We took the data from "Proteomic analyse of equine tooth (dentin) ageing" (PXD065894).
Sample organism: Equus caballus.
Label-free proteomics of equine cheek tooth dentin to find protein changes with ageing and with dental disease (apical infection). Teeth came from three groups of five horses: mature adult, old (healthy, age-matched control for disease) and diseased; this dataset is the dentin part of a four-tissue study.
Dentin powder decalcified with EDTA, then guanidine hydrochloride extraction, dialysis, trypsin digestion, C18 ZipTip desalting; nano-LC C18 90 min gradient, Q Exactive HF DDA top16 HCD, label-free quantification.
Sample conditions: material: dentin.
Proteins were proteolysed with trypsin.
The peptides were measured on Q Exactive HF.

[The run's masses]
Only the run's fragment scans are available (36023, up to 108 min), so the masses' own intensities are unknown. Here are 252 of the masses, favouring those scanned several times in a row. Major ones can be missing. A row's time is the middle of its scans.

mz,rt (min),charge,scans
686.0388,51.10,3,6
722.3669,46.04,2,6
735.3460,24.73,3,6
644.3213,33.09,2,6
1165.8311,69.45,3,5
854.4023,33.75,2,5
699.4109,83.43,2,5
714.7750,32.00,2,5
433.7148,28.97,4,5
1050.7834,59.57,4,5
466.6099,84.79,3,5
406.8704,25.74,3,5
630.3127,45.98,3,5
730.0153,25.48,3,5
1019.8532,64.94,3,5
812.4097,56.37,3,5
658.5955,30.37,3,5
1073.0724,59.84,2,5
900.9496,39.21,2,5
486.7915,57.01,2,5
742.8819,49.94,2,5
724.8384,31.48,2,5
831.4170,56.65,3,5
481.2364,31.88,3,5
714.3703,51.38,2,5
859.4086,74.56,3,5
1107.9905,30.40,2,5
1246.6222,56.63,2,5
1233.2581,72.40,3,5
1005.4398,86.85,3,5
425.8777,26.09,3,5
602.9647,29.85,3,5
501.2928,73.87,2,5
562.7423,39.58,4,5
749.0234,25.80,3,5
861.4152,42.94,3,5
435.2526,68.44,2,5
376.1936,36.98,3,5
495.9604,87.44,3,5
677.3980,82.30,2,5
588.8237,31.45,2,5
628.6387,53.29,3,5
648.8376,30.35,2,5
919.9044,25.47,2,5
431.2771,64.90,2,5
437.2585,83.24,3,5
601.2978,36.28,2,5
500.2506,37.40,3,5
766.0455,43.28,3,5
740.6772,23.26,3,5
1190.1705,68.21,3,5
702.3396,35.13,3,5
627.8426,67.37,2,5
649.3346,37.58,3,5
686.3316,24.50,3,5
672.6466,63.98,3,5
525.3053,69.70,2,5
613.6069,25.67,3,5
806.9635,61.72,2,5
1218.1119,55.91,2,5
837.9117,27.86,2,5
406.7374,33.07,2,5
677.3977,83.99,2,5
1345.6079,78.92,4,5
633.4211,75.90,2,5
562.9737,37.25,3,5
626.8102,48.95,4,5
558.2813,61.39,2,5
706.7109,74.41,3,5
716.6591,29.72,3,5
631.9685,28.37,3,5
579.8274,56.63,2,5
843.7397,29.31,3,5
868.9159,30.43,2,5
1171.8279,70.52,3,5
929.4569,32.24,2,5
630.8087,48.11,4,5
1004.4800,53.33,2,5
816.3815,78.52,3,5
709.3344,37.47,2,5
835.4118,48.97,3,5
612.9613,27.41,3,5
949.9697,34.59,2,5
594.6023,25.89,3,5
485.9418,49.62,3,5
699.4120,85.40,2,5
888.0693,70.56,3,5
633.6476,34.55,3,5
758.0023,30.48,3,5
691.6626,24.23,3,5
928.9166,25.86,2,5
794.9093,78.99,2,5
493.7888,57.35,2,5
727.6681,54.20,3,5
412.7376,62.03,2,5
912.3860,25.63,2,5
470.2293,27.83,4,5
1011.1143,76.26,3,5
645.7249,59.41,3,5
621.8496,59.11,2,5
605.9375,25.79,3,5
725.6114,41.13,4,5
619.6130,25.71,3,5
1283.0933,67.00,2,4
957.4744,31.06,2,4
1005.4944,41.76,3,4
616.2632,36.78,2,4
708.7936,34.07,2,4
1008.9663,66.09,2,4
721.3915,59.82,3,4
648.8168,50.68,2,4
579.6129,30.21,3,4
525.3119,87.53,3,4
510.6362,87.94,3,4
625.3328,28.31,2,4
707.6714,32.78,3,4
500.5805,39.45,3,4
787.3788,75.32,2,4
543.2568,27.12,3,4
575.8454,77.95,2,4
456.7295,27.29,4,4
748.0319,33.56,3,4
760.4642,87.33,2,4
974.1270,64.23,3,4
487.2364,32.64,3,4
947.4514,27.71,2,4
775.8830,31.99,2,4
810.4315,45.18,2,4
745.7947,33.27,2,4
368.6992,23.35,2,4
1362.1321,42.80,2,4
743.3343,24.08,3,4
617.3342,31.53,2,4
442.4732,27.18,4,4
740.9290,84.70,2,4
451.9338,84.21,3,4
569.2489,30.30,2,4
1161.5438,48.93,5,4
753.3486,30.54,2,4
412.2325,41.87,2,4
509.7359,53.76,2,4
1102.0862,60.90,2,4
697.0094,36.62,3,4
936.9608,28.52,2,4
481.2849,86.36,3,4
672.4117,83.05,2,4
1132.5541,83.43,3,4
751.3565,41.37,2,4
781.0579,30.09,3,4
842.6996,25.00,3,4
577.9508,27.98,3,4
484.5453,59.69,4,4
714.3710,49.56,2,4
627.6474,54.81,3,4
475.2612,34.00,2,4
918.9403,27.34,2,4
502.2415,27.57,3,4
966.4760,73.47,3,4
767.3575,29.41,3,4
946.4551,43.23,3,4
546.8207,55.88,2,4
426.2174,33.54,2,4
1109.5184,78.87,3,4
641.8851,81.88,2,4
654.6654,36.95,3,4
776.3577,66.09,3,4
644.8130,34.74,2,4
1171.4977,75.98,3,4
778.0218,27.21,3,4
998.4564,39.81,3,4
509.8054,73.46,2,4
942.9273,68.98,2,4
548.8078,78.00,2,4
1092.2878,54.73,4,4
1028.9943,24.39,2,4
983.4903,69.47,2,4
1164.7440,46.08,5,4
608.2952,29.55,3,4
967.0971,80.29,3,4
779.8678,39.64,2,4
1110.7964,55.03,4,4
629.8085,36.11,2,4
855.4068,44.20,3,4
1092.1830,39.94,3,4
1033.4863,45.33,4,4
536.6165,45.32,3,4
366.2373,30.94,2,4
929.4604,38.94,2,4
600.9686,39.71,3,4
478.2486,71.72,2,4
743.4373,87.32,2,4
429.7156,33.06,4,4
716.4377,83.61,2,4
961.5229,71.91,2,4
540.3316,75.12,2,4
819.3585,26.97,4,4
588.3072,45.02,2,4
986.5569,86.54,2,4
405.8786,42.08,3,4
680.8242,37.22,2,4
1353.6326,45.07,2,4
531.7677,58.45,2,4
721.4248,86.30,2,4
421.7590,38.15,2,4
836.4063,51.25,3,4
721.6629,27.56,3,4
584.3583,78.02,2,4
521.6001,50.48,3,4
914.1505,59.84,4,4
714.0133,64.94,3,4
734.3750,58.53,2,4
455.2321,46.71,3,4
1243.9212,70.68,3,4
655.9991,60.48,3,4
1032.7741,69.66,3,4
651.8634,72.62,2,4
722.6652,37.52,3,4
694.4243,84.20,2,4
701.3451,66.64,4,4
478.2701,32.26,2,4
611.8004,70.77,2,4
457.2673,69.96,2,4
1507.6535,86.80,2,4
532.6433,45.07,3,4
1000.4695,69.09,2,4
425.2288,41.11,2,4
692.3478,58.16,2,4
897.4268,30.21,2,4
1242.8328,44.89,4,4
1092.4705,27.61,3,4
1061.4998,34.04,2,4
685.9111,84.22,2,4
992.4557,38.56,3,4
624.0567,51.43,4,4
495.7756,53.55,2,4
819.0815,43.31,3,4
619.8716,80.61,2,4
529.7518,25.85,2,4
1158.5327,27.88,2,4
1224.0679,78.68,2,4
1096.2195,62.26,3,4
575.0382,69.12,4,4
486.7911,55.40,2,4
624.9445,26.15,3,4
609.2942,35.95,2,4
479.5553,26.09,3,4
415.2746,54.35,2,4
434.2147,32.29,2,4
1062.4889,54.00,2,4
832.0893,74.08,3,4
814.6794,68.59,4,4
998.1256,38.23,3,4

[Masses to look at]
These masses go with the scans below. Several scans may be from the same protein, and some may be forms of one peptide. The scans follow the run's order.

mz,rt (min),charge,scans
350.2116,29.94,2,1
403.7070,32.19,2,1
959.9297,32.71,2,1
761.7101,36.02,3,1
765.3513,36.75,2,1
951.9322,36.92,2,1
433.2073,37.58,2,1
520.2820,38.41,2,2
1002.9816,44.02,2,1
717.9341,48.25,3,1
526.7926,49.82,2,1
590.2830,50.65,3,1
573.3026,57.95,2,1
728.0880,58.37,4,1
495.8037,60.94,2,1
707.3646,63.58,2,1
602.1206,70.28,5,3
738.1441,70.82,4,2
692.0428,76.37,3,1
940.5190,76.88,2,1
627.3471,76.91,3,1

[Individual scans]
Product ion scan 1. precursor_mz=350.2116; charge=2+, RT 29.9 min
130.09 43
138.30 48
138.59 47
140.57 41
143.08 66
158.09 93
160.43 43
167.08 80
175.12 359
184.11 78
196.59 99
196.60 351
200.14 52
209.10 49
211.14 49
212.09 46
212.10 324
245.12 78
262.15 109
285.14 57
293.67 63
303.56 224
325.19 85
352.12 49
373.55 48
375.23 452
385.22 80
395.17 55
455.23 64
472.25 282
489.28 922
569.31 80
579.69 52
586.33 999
Assignments: 586.33 -> y6 | 489.28 -> y5 | 175.12 -> y1 | 472.25 -> y5-NH3 | 262.15 -> y2 | 158.09 -> y1-NH3 | 325.19 -> internal PLGG | 569.31 -> y6-NH3 | 245.12 -> y2-NH3 | 293.67 -> y6++ | 211.14 -> b2
Interpretation: LPLGGSR (0.90)
From: Aldo-keto reductase family 1 member A1 (AKR1E2, F7CS43)

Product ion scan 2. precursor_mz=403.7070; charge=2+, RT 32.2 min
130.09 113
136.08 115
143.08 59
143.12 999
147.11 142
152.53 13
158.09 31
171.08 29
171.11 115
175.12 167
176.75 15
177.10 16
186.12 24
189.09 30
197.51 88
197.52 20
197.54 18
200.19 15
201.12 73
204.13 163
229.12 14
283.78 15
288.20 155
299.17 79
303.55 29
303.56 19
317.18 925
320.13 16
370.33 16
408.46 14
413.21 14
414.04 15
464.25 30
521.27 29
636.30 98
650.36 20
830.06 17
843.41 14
Assignments: 143.12 -> a2 | 317.18 -> y3 | 204.13 -> y2 | 147.11 -> y1 | 171.11 -> b2 | 130.09 -> y1-NH3 | 636.30 -> y6 | 299.17 -> y3-H2O | 201.12 -> internal LD-CO | 143.08 -> internal P[+15.9949]G-CO | 464.25 -> y4 | 521.27 -> y5 | 171.08 -> internal P[+15.9949]G | 186.12 -> y2-H2O | 320.13 -> internal DGF | 229.12 -> internal LD
Interpretation: GLDGFP[+15.9949]GK (0.90)
From: Collagen type XXII alpha 1 chain (COL22A1, A0A9L0R018)

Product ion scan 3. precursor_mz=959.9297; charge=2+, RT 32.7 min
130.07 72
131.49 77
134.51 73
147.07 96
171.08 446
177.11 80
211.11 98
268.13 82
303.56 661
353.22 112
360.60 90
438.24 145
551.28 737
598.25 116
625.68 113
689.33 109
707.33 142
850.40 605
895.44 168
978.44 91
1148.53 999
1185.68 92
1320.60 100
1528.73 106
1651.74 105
Assignments: 1148.53 -> y11 | 551.28 -> y5 | 850.40 -> y8 | 171.08 -> internal P[+15.9949]G | 438.24 -> y4 | 707.33 -> y14-H2O++ | 598.25 -> internal P[+15.9949]GQP[+15.9949]GE | 1528.73 -> y15 | 211.11 -> internal PP[+15.9949] | 268.13 -> internal GPP[+15.9949]
Interpretation: GEM[+15.9949]GPP[+15.9949]GIP[+15.9949]GQP[+15.9949]GEP[+15.9949]GYAK (0.30); else GEMGP[+15.9949]P[+15.9949]GIP[+15.9949]GQP[+15.9949]GEP[+15.9949]GYAK (0.05)
From: Collagen type XXII alpha 1 chain (COL22A1, A0A9L0R018), if the peptide is right

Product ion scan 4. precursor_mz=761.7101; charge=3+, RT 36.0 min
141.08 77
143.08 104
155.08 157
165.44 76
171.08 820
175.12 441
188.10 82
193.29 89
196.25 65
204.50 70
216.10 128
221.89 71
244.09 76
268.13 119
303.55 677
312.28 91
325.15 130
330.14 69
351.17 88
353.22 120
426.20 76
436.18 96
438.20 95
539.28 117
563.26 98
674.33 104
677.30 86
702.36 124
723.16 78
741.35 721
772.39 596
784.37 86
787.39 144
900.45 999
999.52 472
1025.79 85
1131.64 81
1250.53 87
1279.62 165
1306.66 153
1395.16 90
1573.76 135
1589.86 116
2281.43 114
Assignments: 900.45 -> y9 | 772.39 -> y7 | 999.52 -> y10 | 175.12 -> y1 | 1306.66 -> y13 | 787.39 -> y16++ | 1573.76 -> y16 | 325.15 -> internal GPP[+15.9949]G | 702.36 -> y14++ | 268.13 -> internal GPP[+15.9949] | 438.20 -> internal P[+15.9949]GPP[+15.9949]G | 330.14 -> b4
Interpretation: GSQGPP[+15.9949]GLP[+15.9949]GPP[+15.9949]GHVGAP[+15.9949]GLQGER (0.35)
From: Collagen type XXII alpha 1 chain (COL22A1, A0A9L0R018), if the peptide is right

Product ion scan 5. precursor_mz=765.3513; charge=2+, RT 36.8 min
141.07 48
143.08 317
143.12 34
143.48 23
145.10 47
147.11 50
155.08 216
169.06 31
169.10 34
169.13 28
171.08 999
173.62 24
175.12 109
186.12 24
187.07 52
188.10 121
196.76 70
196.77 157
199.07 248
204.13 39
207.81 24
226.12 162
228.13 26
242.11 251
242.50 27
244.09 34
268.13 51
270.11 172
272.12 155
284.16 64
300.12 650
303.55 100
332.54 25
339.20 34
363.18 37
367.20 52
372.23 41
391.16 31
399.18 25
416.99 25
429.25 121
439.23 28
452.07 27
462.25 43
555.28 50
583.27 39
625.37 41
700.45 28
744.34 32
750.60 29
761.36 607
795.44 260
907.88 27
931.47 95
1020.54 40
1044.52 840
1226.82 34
Assignments: 1044.52 -> y10 | 300.12 -> b3 | 761.36 -> y7 | 272.12 -> a3 | 175.12 -> y1 | 931.47 -> y9 | 284.16 -> internal P[+15.9949]GL | 187.07 -> b2 | 462.25 -> y4 | 583.27 -> internal P[+15.9949]GEP[+15.9949]GL | 363.18 -> y3 | 744.34 -> y7-NH3 | 169.06 -> b2-H2O
Interpretation: GEP[+15.9949]GEP[+15.9949]GLP[+15.9949]GEVGMR (0.75)
From: Collagen type XXII alpha 1 chain (COL22A1, A0A9L0R018), if the peptide is right

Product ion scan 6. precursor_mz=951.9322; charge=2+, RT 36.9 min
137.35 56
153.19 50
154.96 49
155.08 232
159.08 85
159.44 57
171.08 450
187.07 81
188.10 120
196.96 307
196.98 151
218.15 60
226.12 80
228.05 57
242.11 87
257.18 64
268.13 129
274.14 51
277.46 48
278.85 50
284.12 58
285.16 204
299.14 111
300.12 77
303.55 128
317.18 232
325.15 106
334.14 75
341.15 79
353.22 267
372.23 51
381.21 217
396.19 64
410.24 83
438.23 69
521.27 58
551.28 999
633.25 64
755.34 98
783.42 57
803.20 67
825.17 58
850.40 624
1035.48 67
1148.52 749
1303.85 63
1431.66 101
Assignments: 551.28 -> y5 | 1148.52 -> y11 | 850.40 -> y8 | 171.08 -> internal P[+15.9949]G | 155.08 -> internal GP | 381.21 -> y3 | 268.13 -> internal GPP[+15.9949] | 299.14 -> internal P[+15.9949]GQ | 325.15 -> internal GPP[+15.9949]G | 755.34 -> b8 | 242.11 -> internal QP[+15.9949] | 159.08 -> a2 | 187.07 -> b2 | 300.12 -> internal P[+15.9949]GE | 334.14 -> internal P[+15.9949]GY | 438.23 -> y4 | 1035.48 -> y10 | 633.25 -> internal P[+15.9949]GEP[+15.9949]GY | 218.15 -> y2
Interpretation: GEMGPP[+15.9949]GIP[+15.9949]GQP[+15.9949]GEP[+15.9949]GYAK (0.70)
From: Collagen type XXII alpha 1 chain (COL22A1, A0A9L0R018), if the peptide is right

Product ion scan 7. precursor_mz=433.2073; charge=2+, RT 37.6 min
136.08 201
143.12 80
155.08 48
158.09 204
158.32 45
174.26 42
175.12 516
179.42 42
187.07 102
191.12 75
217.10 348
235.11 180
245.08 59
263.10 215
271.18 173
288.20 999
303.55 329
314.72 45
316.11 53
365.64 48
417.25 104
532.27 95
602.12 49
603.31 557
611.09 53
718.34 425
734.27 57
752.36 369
Assignments: 288.20 -> y2 | 603.31 -> y5 | 175.12 -> y1 | 718.34 -> y6 | 263.10 -> b2 | 158.09 -> y1-NH3 | 235.11 -> a2 | 271.18 -> y2-NH3 | 417.25 -> y3 | 187.07 -> internal DA | 532.27 -> y4 | 245.08 -> internal DE | 316.11 -> internal ADE
Interpretation: FDADELR (0.99)
From: Annexin A1 (ANXA1, Q8HZM6)

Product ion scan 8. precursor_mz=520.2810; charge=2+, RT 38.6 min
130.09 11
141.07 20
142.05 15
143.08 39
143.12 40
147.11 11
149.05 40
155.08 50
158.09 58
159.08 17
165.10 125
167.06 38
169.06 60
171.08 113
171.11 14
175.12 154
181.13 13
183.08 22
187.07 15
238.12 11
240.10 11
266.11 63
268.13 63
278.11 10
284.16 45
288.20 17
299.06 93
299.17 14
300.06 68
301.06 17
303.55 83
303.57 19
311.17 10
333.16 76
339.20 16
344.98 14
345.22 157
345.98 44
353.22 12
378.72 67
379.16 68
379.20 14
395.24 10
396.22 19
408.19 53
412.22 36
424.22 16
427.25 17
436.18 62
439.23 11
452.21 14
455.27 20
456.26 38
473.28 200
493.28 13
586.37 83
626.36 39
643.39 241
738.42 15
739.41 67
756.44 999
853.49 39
Assignments: 756.44 -> y7 | 643.39 -> y6 | 473.28 -> y4 | 345.22 -> y3 | 175.12 -> y1 | 171.08 -> internal P[+15.9949]G | 586.37 -> y5 | 379.16 -> b4-H2O | 739.41 -> y7-NH3 | 378.72 -> y7++ | 268.13 -> internal GPP[+15.9949] | 266.11 -> b3-H2O | 436.18 -> b5-H2O | 169.06 -> b2-H2O | 158.09 -> y1-NH3 | 155.08 -> internal GP | 284.16 -> internal P[+15.9949]GL | 143.12 -> internal GL-CO | 143.08 -> internal P[+15.9949]G-CO | 853.49 -> y8 | 626.36 -> y6-NH3 | 456.26 -> y4-NH3 | 412.22 -> internal P[+15.9949]GLQ | 455.27 -> y4-H2O | 288.20 -> y2 | 159.08 -> a2 | 427.25 -> y8++ | 187.07 -> b2 | 171.11 -> internal GL | 299.17 -> internal GLQ
Interpretation: EGPP[+15.9949]GLQGLR (0.90)
From: Collagen type XXII alpha 1 chain (COL22A1, A0A9L0R018)

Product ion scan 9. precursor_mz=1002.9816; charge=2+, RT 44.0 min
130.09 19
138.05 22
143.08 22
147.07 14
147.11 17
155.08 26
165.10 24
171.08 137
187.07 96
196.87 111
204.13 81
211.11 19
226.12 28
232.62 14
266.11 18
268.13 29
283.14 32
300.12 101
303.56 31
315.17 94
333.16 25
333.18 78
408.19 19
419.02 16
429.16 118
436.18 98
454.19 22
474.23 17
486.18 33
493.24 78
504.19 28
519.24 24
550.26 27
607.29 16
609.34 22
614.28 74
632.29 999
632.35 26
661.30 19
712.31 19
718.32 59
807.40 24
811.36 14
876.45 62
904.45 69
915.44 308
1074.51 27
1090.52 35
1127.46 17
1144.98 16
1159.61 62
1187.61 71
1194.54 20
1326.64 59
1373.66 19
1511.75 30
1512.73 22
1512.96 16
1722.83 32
Assignments: 632.29 -> y6 | 915.44 -> y9 | 171.08 -> internal P[+15.9949]G | 429.16 -> internal P[+15.9949]GEE | 300.12 -> internal P[+15.9949]GE | 436.18 -> b5-H2O | 187.07 -> b2 | 315.17 -> y3-H2O | 204.13 -> y2 | 333.18 -> y3 | 493.24 -> internal PP[+15.9949]GPQ | 614.28 -> y6-H2O | 718.32 -> b8-H2O | 1090.52 -> b12 | 486.18 -> internal P[+15.9949]GEEG | 283.14 -> internal GPQ | 268.13 -> internal GPP[+15.9949] | 226.12 -> internal PQ | 550.26 -> internal PP[+15.9949]GPQG | 155.08 -> internal GP | 519.24 -> y5 | 143.08 -> internal P[+15.9949]G-CO | 454.19 -> b5 | 130.09 -> y1-NH3 | 211.11 -> internal PP[+15.9949] | 661.30 -> b7-H2O | 266.11 -> b3-H2O | 147.11 -> y1
Interpretation: EGPP[+15.9949]GPQGPSGLP[+15.9949]GIP[+15.9949]GEEGK (0.70); else EGP[+15.9949]PGPQGPSGLP[+15.9949]GIP[+15.9949]GEEGK (0.05)
From: Collagen type XXII alpha 1 chain (COL22A1, A0A9L0R018), if the peptide is right

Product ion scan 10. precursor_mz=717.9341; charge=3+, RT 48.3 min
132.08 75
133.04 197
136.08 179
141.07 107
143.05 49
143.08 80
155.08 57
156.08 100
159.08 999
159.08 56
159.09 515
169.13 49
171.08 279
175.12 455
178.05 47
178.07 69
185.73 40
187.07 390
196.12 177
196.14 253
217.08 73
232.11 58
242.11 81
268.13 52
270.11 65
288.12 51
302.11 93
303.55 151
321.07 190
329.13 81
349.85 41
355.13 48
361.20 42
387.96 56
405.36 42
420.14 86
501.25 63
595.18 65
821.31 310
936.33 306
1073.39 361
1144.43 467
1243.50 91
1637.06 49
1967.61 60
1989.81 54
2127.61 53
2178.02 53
Assignments: 159.08 -> a2 | 159.09 -> immonium W | 1144.43 -> y8 | 175.12 -> y1 | 187.07 -> b2 | 1073.39 -> y7 | 821.31 -> y5 | 936.33 -> y6 | 133.04 -> immonium C(cam) | 321.07 -> internal C[+57.0215]C[+57.0215] | 136.08 -> immonium Y | 302.11 -> internal DW | 1243.50 -> y9 | 420.14 -> internal C[+57.0215]C[+57.0215]V | 217.08 -> internal TD | 270.11 -> b3-H2O | 501.25 -> y3 | 288.12 -> b3
Interpretation: DATDWC[+57.0215]C[+57.0215]VAHDC[+57.0215]C[+57.0215]YYR (0.99)
From: Phospholipase A2 (PLA2G2A, A0A9L0RFD9)

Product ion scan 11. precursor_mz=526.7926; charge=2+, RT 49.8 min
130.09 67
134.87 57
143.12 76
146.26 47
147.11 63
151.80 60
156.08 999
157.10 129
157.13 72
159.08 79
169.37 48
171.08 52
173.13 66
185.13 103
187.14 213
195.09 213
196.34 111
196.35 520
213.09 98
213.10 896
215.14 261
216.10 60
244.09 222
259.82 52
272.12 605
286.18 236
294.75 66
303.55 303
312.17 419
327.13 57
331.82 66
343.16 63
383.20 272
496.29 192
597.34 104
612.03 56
Assignments: 156.08 -> y1 | 213.10 -> y2 | 272.12 -> b3 | 312.17 -> y3 | 383.20 -> y4 | 215.14 -> internal LT | 286.18 -> internal ALT | 244.09 -> internal GDA | 187.14 -> internal LT-CO | 195.09 -> y2-H2O | 496.29 -> y5 | 157.10 -> b2 | 597.34 -> y6 | 185.13 -> internal AL | 157.13 -> internal AL-CO | 343.16 -> b4
Interpretation: VGDALTLAVGH (0.99)
From: Hemoglobin subunit alpha (HBA, P01958) (or a close relative)

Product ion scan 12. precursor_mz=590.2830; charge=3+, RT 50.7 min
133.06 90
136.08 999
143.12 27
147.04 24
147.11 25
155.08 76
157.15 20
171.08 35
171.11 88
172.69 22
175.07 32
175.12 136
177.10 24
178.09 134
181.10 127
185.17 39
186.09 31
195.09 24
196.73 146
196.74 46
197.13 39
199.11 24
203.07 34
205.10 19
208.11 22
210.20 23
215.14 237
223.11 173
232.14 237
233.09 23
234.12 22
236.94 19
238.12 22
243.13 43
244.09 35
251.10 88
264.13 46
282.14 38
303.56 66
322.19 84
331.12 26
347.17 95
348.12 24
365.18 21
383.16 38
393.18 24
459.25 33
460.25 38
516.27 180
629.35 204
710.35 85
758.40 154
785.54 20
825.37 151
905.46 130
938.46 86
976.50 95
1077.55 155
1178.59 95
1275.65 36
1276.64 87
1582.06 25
Assignments: 136.08 -> immonium Y | 215.14 -> internal EL-CO | 629.35 -> y5 | 516.27 -> y4 | 223.11 -> a2 | 1077.55 -> y9 | 758.40 -> y6 | 175.12 -> y1 | 905.46 -> y7 | 181.10 -> internal PT-H2O | 976.50 -> y8 | 1178.59 -> y10 | 171.11 -> internal LG | 251.10 -> b2 | 322.19 -> y2 | 243.13 -> internal EL | 1275.65 -> y11 | 244.09 -> internal DQ | 203.07 -> internal SD | 459.25 -> y3 | 175.07 -> internal SD-CO | 143.12 -> internal LG-CO | 331.12 -> internal SDQ | 348.12 -> b3-H2O | 199.11 -> internal PT | 195.09 -> internal GH | 233.09 -> b2-H2O
Interpretation: YSDQPTTAFELGHFR (0.99)
From: Collagen type XXII alpha 1 chain (COL22A1, A0A9L0R018)

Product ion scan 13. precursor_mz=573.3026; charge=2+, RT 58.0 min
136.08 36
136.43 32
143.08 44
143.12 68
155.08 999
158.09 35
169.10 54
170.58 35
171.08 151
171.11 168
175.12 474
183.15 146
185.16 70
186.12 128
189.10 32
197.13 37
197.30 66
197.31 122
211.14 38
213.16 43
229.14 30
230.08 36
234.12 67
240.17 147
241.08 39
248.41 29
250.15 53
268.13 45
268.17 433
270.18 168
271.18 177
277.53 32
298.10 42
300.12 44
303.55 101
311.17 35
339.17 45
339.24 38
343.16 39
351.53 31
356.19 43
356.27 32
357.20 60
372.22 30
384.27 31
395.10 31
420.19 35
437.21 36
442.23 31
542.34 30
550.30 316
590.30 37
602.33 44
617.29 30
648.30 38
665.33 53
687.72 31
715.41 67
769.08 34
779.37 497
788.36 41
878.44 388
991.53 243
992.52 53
Assignments: 155.08 -> b2 | 779.37 -> y6 | 175.12 -> y1 | 268.17 -> b3 | 878.44 -> y7 | 550.30 -> y4 | 991.53 -> y8 | 240.17 -> a3 | 183.15 -> internal PL-CO | 185.16 -> internal LV-CO | 250.15 -> b3-H2O | 665.33 -> y5 | 213.16 -> internal LV | 343.16 -> internal NDL | 211.14 -> internal PL | 648.30 -> y5-NH3 | 437.21 -> y3 | 230.08 -> internal ND | 420.19 -> y3-NH3 | 158.09 -> y1-NH3 | 442.23 -> internal LVND
Interpretation: GPLVNDLFDR (0.99)
From: Collagen type XXII alpha 1 chain (COL22A1, A0A9L0R018)

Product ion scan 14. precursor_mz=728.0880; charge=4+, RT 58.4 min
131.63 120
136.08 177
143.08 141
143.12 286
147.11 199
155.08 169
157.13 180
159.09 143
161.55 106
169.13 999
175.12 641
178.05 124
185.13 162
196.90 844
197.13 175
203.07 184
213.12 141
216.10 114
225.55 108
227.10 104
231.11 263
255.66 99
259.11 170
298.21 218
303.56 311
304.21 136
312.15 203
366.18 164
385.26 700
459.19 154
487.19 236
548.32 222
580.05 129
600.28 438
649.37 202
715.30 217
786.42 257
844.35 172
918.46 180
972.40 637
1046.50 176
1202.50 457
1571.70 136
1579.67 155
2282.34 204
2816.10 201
Assignments: 385.26 -> y3 | 175.12 -> y1 | 972.40 -> b8 | 1202.50 -> b10-H2O | 600.28 -> b5 | 786.42 -> y6 | 487.19 -> b4 | 548.32 -> y4 | 715.30 -> b6 | 312.15 -> internal PVD | 649.37 -> y5 | 203.07 -> b2 | 136.08 -> immonium Y | 844.35 -> b7 | 366.18 -> internal HLD
Interpretation: DSFHLDEQFTVPVDM[+15.9949]M[+15.9949]QAHTYPLR (0.90)
From: Serpin family F member 2 (SERPINF2, A0A9L0TER8)

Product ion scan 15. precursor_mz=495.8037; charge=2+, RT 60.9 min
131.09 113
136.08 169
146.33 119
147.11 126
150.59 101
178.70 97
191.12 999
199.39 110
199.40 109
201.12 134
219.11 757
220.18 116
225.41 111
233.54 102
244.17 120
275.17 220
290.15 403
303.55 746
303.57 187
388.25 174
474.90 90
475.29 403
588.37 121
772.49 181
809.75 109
Assignments: 191.12 -> a2 | 219.11 -> b2 | 290.15 -> b3 | 475.29 -> y5 | 275.17 -> y3 | 772.49 -> y8 | 388.25 -> y4 | 201.12 -> y2-NH3 | 147.11 -> y1 | 588.37 -> y6
Interpretation: AFALLSLGAK (0.99)
From: Serpin family A member 1 (SERPINA1, A0A5F5PRE7)

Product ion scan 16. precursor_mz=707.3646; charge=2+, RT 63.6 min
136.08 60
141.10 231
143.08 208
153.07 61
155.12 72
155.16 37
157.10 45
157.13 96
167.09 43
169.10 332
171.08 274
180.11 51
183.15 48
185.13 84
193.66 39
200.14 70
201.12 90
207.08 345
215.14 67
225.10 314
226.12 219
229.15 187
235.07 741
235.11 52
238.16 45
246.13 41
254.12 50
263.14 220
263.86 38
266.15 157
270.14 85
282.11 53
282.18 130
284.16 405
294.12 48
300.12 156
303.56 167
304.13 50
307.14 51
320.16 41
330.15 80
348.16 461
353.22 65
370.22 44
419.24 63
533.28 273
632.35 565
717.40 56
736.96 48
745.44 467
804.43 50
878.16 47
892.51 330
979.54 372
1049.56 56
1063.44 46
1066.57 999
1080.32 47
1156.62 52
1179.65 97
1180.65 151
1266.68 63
Assignments: 1066.57 -> y9 | 235.07 -> b2 | 632.35 -> y5 | 745.44 -> y6 | 348.16 -> b3 | 284.16 -> b3-CH4SO | 979.54 -> y8 | 207.08 -> a2 | 892.51 -> y7 | 171.08 -> b2-CH4SO | 533.28 -> y4 | 263.14 -> y2 | 1179.65 -> y10 | 201.12 -> internal SL | 330.15 -> b3-H2O | 419.24 -> y3 | 1266.68 -> y11 | 235.11 -> internal SF | 370.22 -> internal VNR | 320.16 -> a3
Interpretation: M[+15.9949]SLSSFIVNRPF (0.99)
From: Serpin family F member 2 (SERPINF2, A0A9L0TER8)

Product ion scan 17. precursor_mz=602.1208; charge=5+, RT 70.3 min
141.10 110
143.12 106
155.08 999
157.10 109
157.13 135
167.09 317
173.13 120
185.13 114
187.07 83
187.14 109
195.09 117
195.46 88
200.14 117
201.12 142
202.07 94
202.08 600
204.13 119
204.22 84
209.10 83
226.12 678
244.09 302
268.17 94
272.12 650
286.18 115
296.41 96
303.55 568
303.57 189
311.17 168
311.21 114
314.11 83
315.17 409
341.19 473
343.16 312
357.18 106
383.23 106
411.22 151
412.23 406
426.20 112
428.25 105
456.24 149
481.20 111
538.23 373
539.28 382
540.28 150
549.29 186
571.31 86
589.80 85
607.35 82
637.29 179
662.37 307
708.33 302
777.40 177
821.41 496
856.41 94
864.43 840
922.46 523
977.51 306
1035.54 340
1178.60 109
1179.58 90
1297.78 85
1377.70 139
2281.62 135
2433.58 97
Assignments: 864.43 -> y7 | 226.12 -> internal PGA | 272.12 -> b3 | 341.19 -> y2 | 315.17 -> a4 | 412.23 -> y3 | 539.28 -> b6-H2O | 343.16 -> b4 | 662.37 -> y5 | 977.51 -> y8 | 244.09 -> internal GDA | 549.29 -> y4 | 777.40 -> y6 | 540.28 -> internal PGALSN | 456.24 -> b5 | 1377.70 -> b14 | 286.18 -> internal ALT | 481.20 -> internal HLDD | 1178.60 -> y10 | 157.10 -> b2 | 357.18 -> internal GDAL | 428.25 -> a5 | 268.17 -> internal LPG | 589.80 -> y10++
Interpretation: VGDALTLAVGHLDDLPGALSNLSDLHAH[+57.0215]K (0.30); else VGDALTLAVGHLDDLPGALSNLSDLHAHK[+57.0215] (0.10)
From: Hemoglobin subunit alpha (HBA, P01958) (or a close relative), if the peptide is right

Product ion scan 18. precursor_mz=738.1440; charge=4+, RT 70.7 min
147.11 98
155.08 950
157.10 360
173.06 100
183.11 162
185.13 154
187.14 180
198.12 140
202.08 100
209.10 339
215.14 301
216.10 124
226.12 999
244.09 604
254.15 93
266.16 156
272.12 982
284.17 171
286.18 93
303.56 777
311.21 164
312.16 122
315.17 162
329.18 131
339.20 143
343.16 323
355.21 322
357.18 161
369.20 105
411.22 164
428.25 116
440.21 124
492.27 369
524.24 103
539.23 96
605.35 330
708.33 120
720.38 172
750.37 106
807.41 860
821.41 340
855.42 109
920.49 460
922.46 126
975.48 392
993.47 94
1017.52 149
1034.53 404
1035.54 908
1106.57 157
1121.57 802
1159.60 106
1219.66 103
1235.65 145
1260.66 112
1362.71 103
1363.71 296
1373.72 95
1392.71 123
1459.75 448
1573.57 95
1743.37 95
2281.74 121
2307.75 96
Against scan 11, this peptide measures about 1896.98 Da heavier. Shared peaks include scan 11's b2, b3 and b4.
Assignments: 226.12 -> internal PGA | 272.12 -> b3 | 807.41 -> y7 | 1121.57 -> y10 | 244.09 -> internal GDA | 920.49 -> y8 | 1459.75 -> y14 | 1034.53 -> y9 | 492.27 -> y4 | 157.10 -> b2 | 605.35 -> y5 | 343.16 -> b4 | 355.21 -> y3 | 720.38 -> y6 | 284.17 -> y2 | 315.17 -> a4 | 357.18 -> internal GDAL | 1106.57 -> b23-H2O++ | 266.16 -> y2-H2O | 1017.52 -> y9-NH3 | 339.20 -> internal LPGA | 329.18 -> internal GALS | 428.25 -> internal LSNL | 1362.71 -> y13 | 147.11 -> y1 | 286.18 -> internal ALT
Interpretation: VGDALTLAVGHLDDLPGALSNLSDLHAHK (0.99)
From: Hemoglobin subunit alpha (HBA, P01958) (or a close relative)

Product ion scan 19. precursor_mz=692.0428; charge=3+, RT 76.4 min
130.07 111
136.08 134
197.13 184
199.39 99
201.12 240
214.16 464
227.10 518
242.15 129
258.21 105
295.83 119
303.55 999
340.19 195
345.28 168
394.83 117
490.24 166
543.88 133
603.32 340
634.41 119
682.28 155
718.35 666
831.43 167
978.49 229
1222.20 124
Assignments: 718.35 -> y6 | 214.16 -> a2 | 603.32 -> y5 | 978.49 -> y8 | 340.19 -> internal LPE | 831.43 -> y7 | 490.24 -> y4 | 242.15 -> b2
Interpretation: QLPELPTTLTFIDISNNR via the M+2 peak (0.90)
From: Epiphycan (EPYC, F6V4S1)

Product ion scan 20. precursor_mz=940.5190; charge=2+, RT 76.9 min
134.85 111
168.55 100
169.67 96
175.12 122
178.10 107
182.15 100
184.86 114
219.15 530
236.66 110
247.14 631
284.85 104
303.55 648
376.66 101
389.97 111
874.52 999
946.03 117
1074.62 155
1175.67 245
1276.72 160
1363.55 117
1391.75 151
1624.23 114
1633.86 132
Assignments: 874.52 -> y8 | 247.14 -> b2 | 219.15 -> a2 | 1175.67 -> y11 | 1276.72 -> y12 | 1074.62 -> y10 | 1391.75 -> y13 | 1633.86 -> y15 | 175.12 -> y1
Interpretation: FVLEDTTSLPLFVGSVR (0.90)
From: Serpin family F member 2 (SERPINF2, A0A9L0TER8)

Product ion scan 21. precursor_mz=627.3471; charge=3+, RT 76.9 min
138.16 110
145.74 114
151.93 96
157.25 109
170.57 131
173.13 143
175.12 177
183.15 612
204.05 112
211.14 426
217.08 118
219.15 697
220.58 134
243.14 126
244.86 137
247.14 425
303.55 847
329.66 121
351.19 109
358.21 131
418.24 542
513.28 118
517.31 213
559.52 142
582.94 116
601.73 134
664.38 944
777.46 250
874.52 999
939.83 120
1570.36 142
Same neutral mass as scan 20, at another charge and at about the same time. Recurring here: that scan's b2, y1 and y8.
Assignments: 874.52 -> y8 | 664.38 -> y6 | 219.15 -> a2 | 183.15 -> internal LP-CO | 418.24 -> y4 | 211.14 -> internal LP | 247.14 -> b2 | 777.46 -> y7 | 517.31 -> y5 | 175.12 -> y1 | 358.21 -> internal PLF | 243.14 -> internal LE | 217.08 -> internal DT
Interpretation: FVLEDTTSLPLFVGSVR (0.90)
From: Serpin family F member 2 (SERPINF2, A0A9L0TER8)

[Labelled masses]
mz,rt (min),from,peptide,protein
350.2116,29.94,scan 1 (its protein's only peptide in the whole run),LPLGGSR,AKR1E2 (rests on one peptide)
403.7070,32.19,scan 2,GLDGFP[+15.9949]GK,COL22A1
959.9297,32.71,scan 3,GEM[+15.9949]GPP[+15.9949]GIP[+15.9949]GQP[+15.9949]GEP[+15.9949]GYAK (only a guess),"COL22A1, if the peptide is right"
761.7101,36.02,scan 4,GSQGPP[+15.9949]GLP[+15.9949]GPP[+15.9949]GHVGAP[+15.9949]GLQGER (only a guess),"COL22A1, if the peptide is right"
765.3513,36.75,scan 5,GEP[+15.9949]GEP[+15.9949]GLP[+15.9949]GEVGMR (uncertain),"COL22A1, if the peptide is right"
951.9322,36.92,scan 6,GEMGPP[+15.9949]GIP[+15.9949]GQP[+15.9949]GEP[+15.9949]GYAK (uncertain),"COL22A1, if the peptide is right"
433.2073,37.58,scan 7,FDADELR,ANXA1
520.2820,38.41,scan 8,EGPP[+15.9949]GLQGLR,COL22A1
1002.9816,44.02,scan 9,EGPP[+15.9949]GPQGPSGLP[+15.9949]GIP[+15.9949]GEEGK (uncertain),"COL22A1, if the peptide is right"
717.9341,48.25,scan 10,DATDWC[+57.0215]C[+57.0215]VAHDC[+57.0215]C[+57.0215]YYR,PLA2G2A
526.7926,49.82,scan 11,VGDALTLAVGH,HBA (or a close relative)
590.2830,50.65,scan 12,YSDQPTTAFELGHFR,COL22A1
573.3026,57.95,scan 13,GPLVNDLFDR,COL22A1
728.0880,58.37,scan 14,DSFHLDEQFTVPVDM[+15.9949]M[+15.9949]QAHTYPLR,SERPINF2
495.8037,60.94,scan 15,AFALLSLGAK,SERPINA1
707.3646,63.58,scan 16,M[+15.9949]SLSSFIVNRPF,SERPINF2
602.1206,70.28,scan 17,VGDALTLAVGHLDDLPGALSNLSDLHAH[+57.0215]K (only a guess),"HBA (or a close relative), if the peptide is right"
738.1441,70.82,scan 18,VGDALTLAVGHLDDLPGALSNLSDLHAHK,HBA (or a close relative)
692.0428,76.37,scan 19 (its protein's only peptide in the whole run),QLPELPTTLTFIDISNNR via the M+2 peak,EPYC (rests on one peptide)
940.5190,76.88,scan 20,FVLEDTTSLPLFVGSVR,SERPINF2
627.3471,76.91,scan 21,FVLEDTTSLPLFVGSVR,SERPINF2

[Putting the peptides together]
- Scans 2, 8, 12 and 13: 4 peptides of Collagen type XXII alpha 1 chain (COL22A1, A0A9L0R018). These scans cover residues 91-105, 362-371, 609-616 and 690-699 of its 1610 residues. Scans 3, 4, 5, 6 and 9 may belong here too.
- Scans 11 and 18: 2 peptides of Hemoglobin subunit alpha (HBA, P01958). These scans cover residues 63-91 of its 142 residues. Scan 17 may belong here too.
- Scans 14, 16, 20 and 21: 3 peptides of Serpin family F member 2 (SERPINF2, A0A9L0TER8). These scans cover residues 317-340, 468-479 and 482-498 of its 555 residues.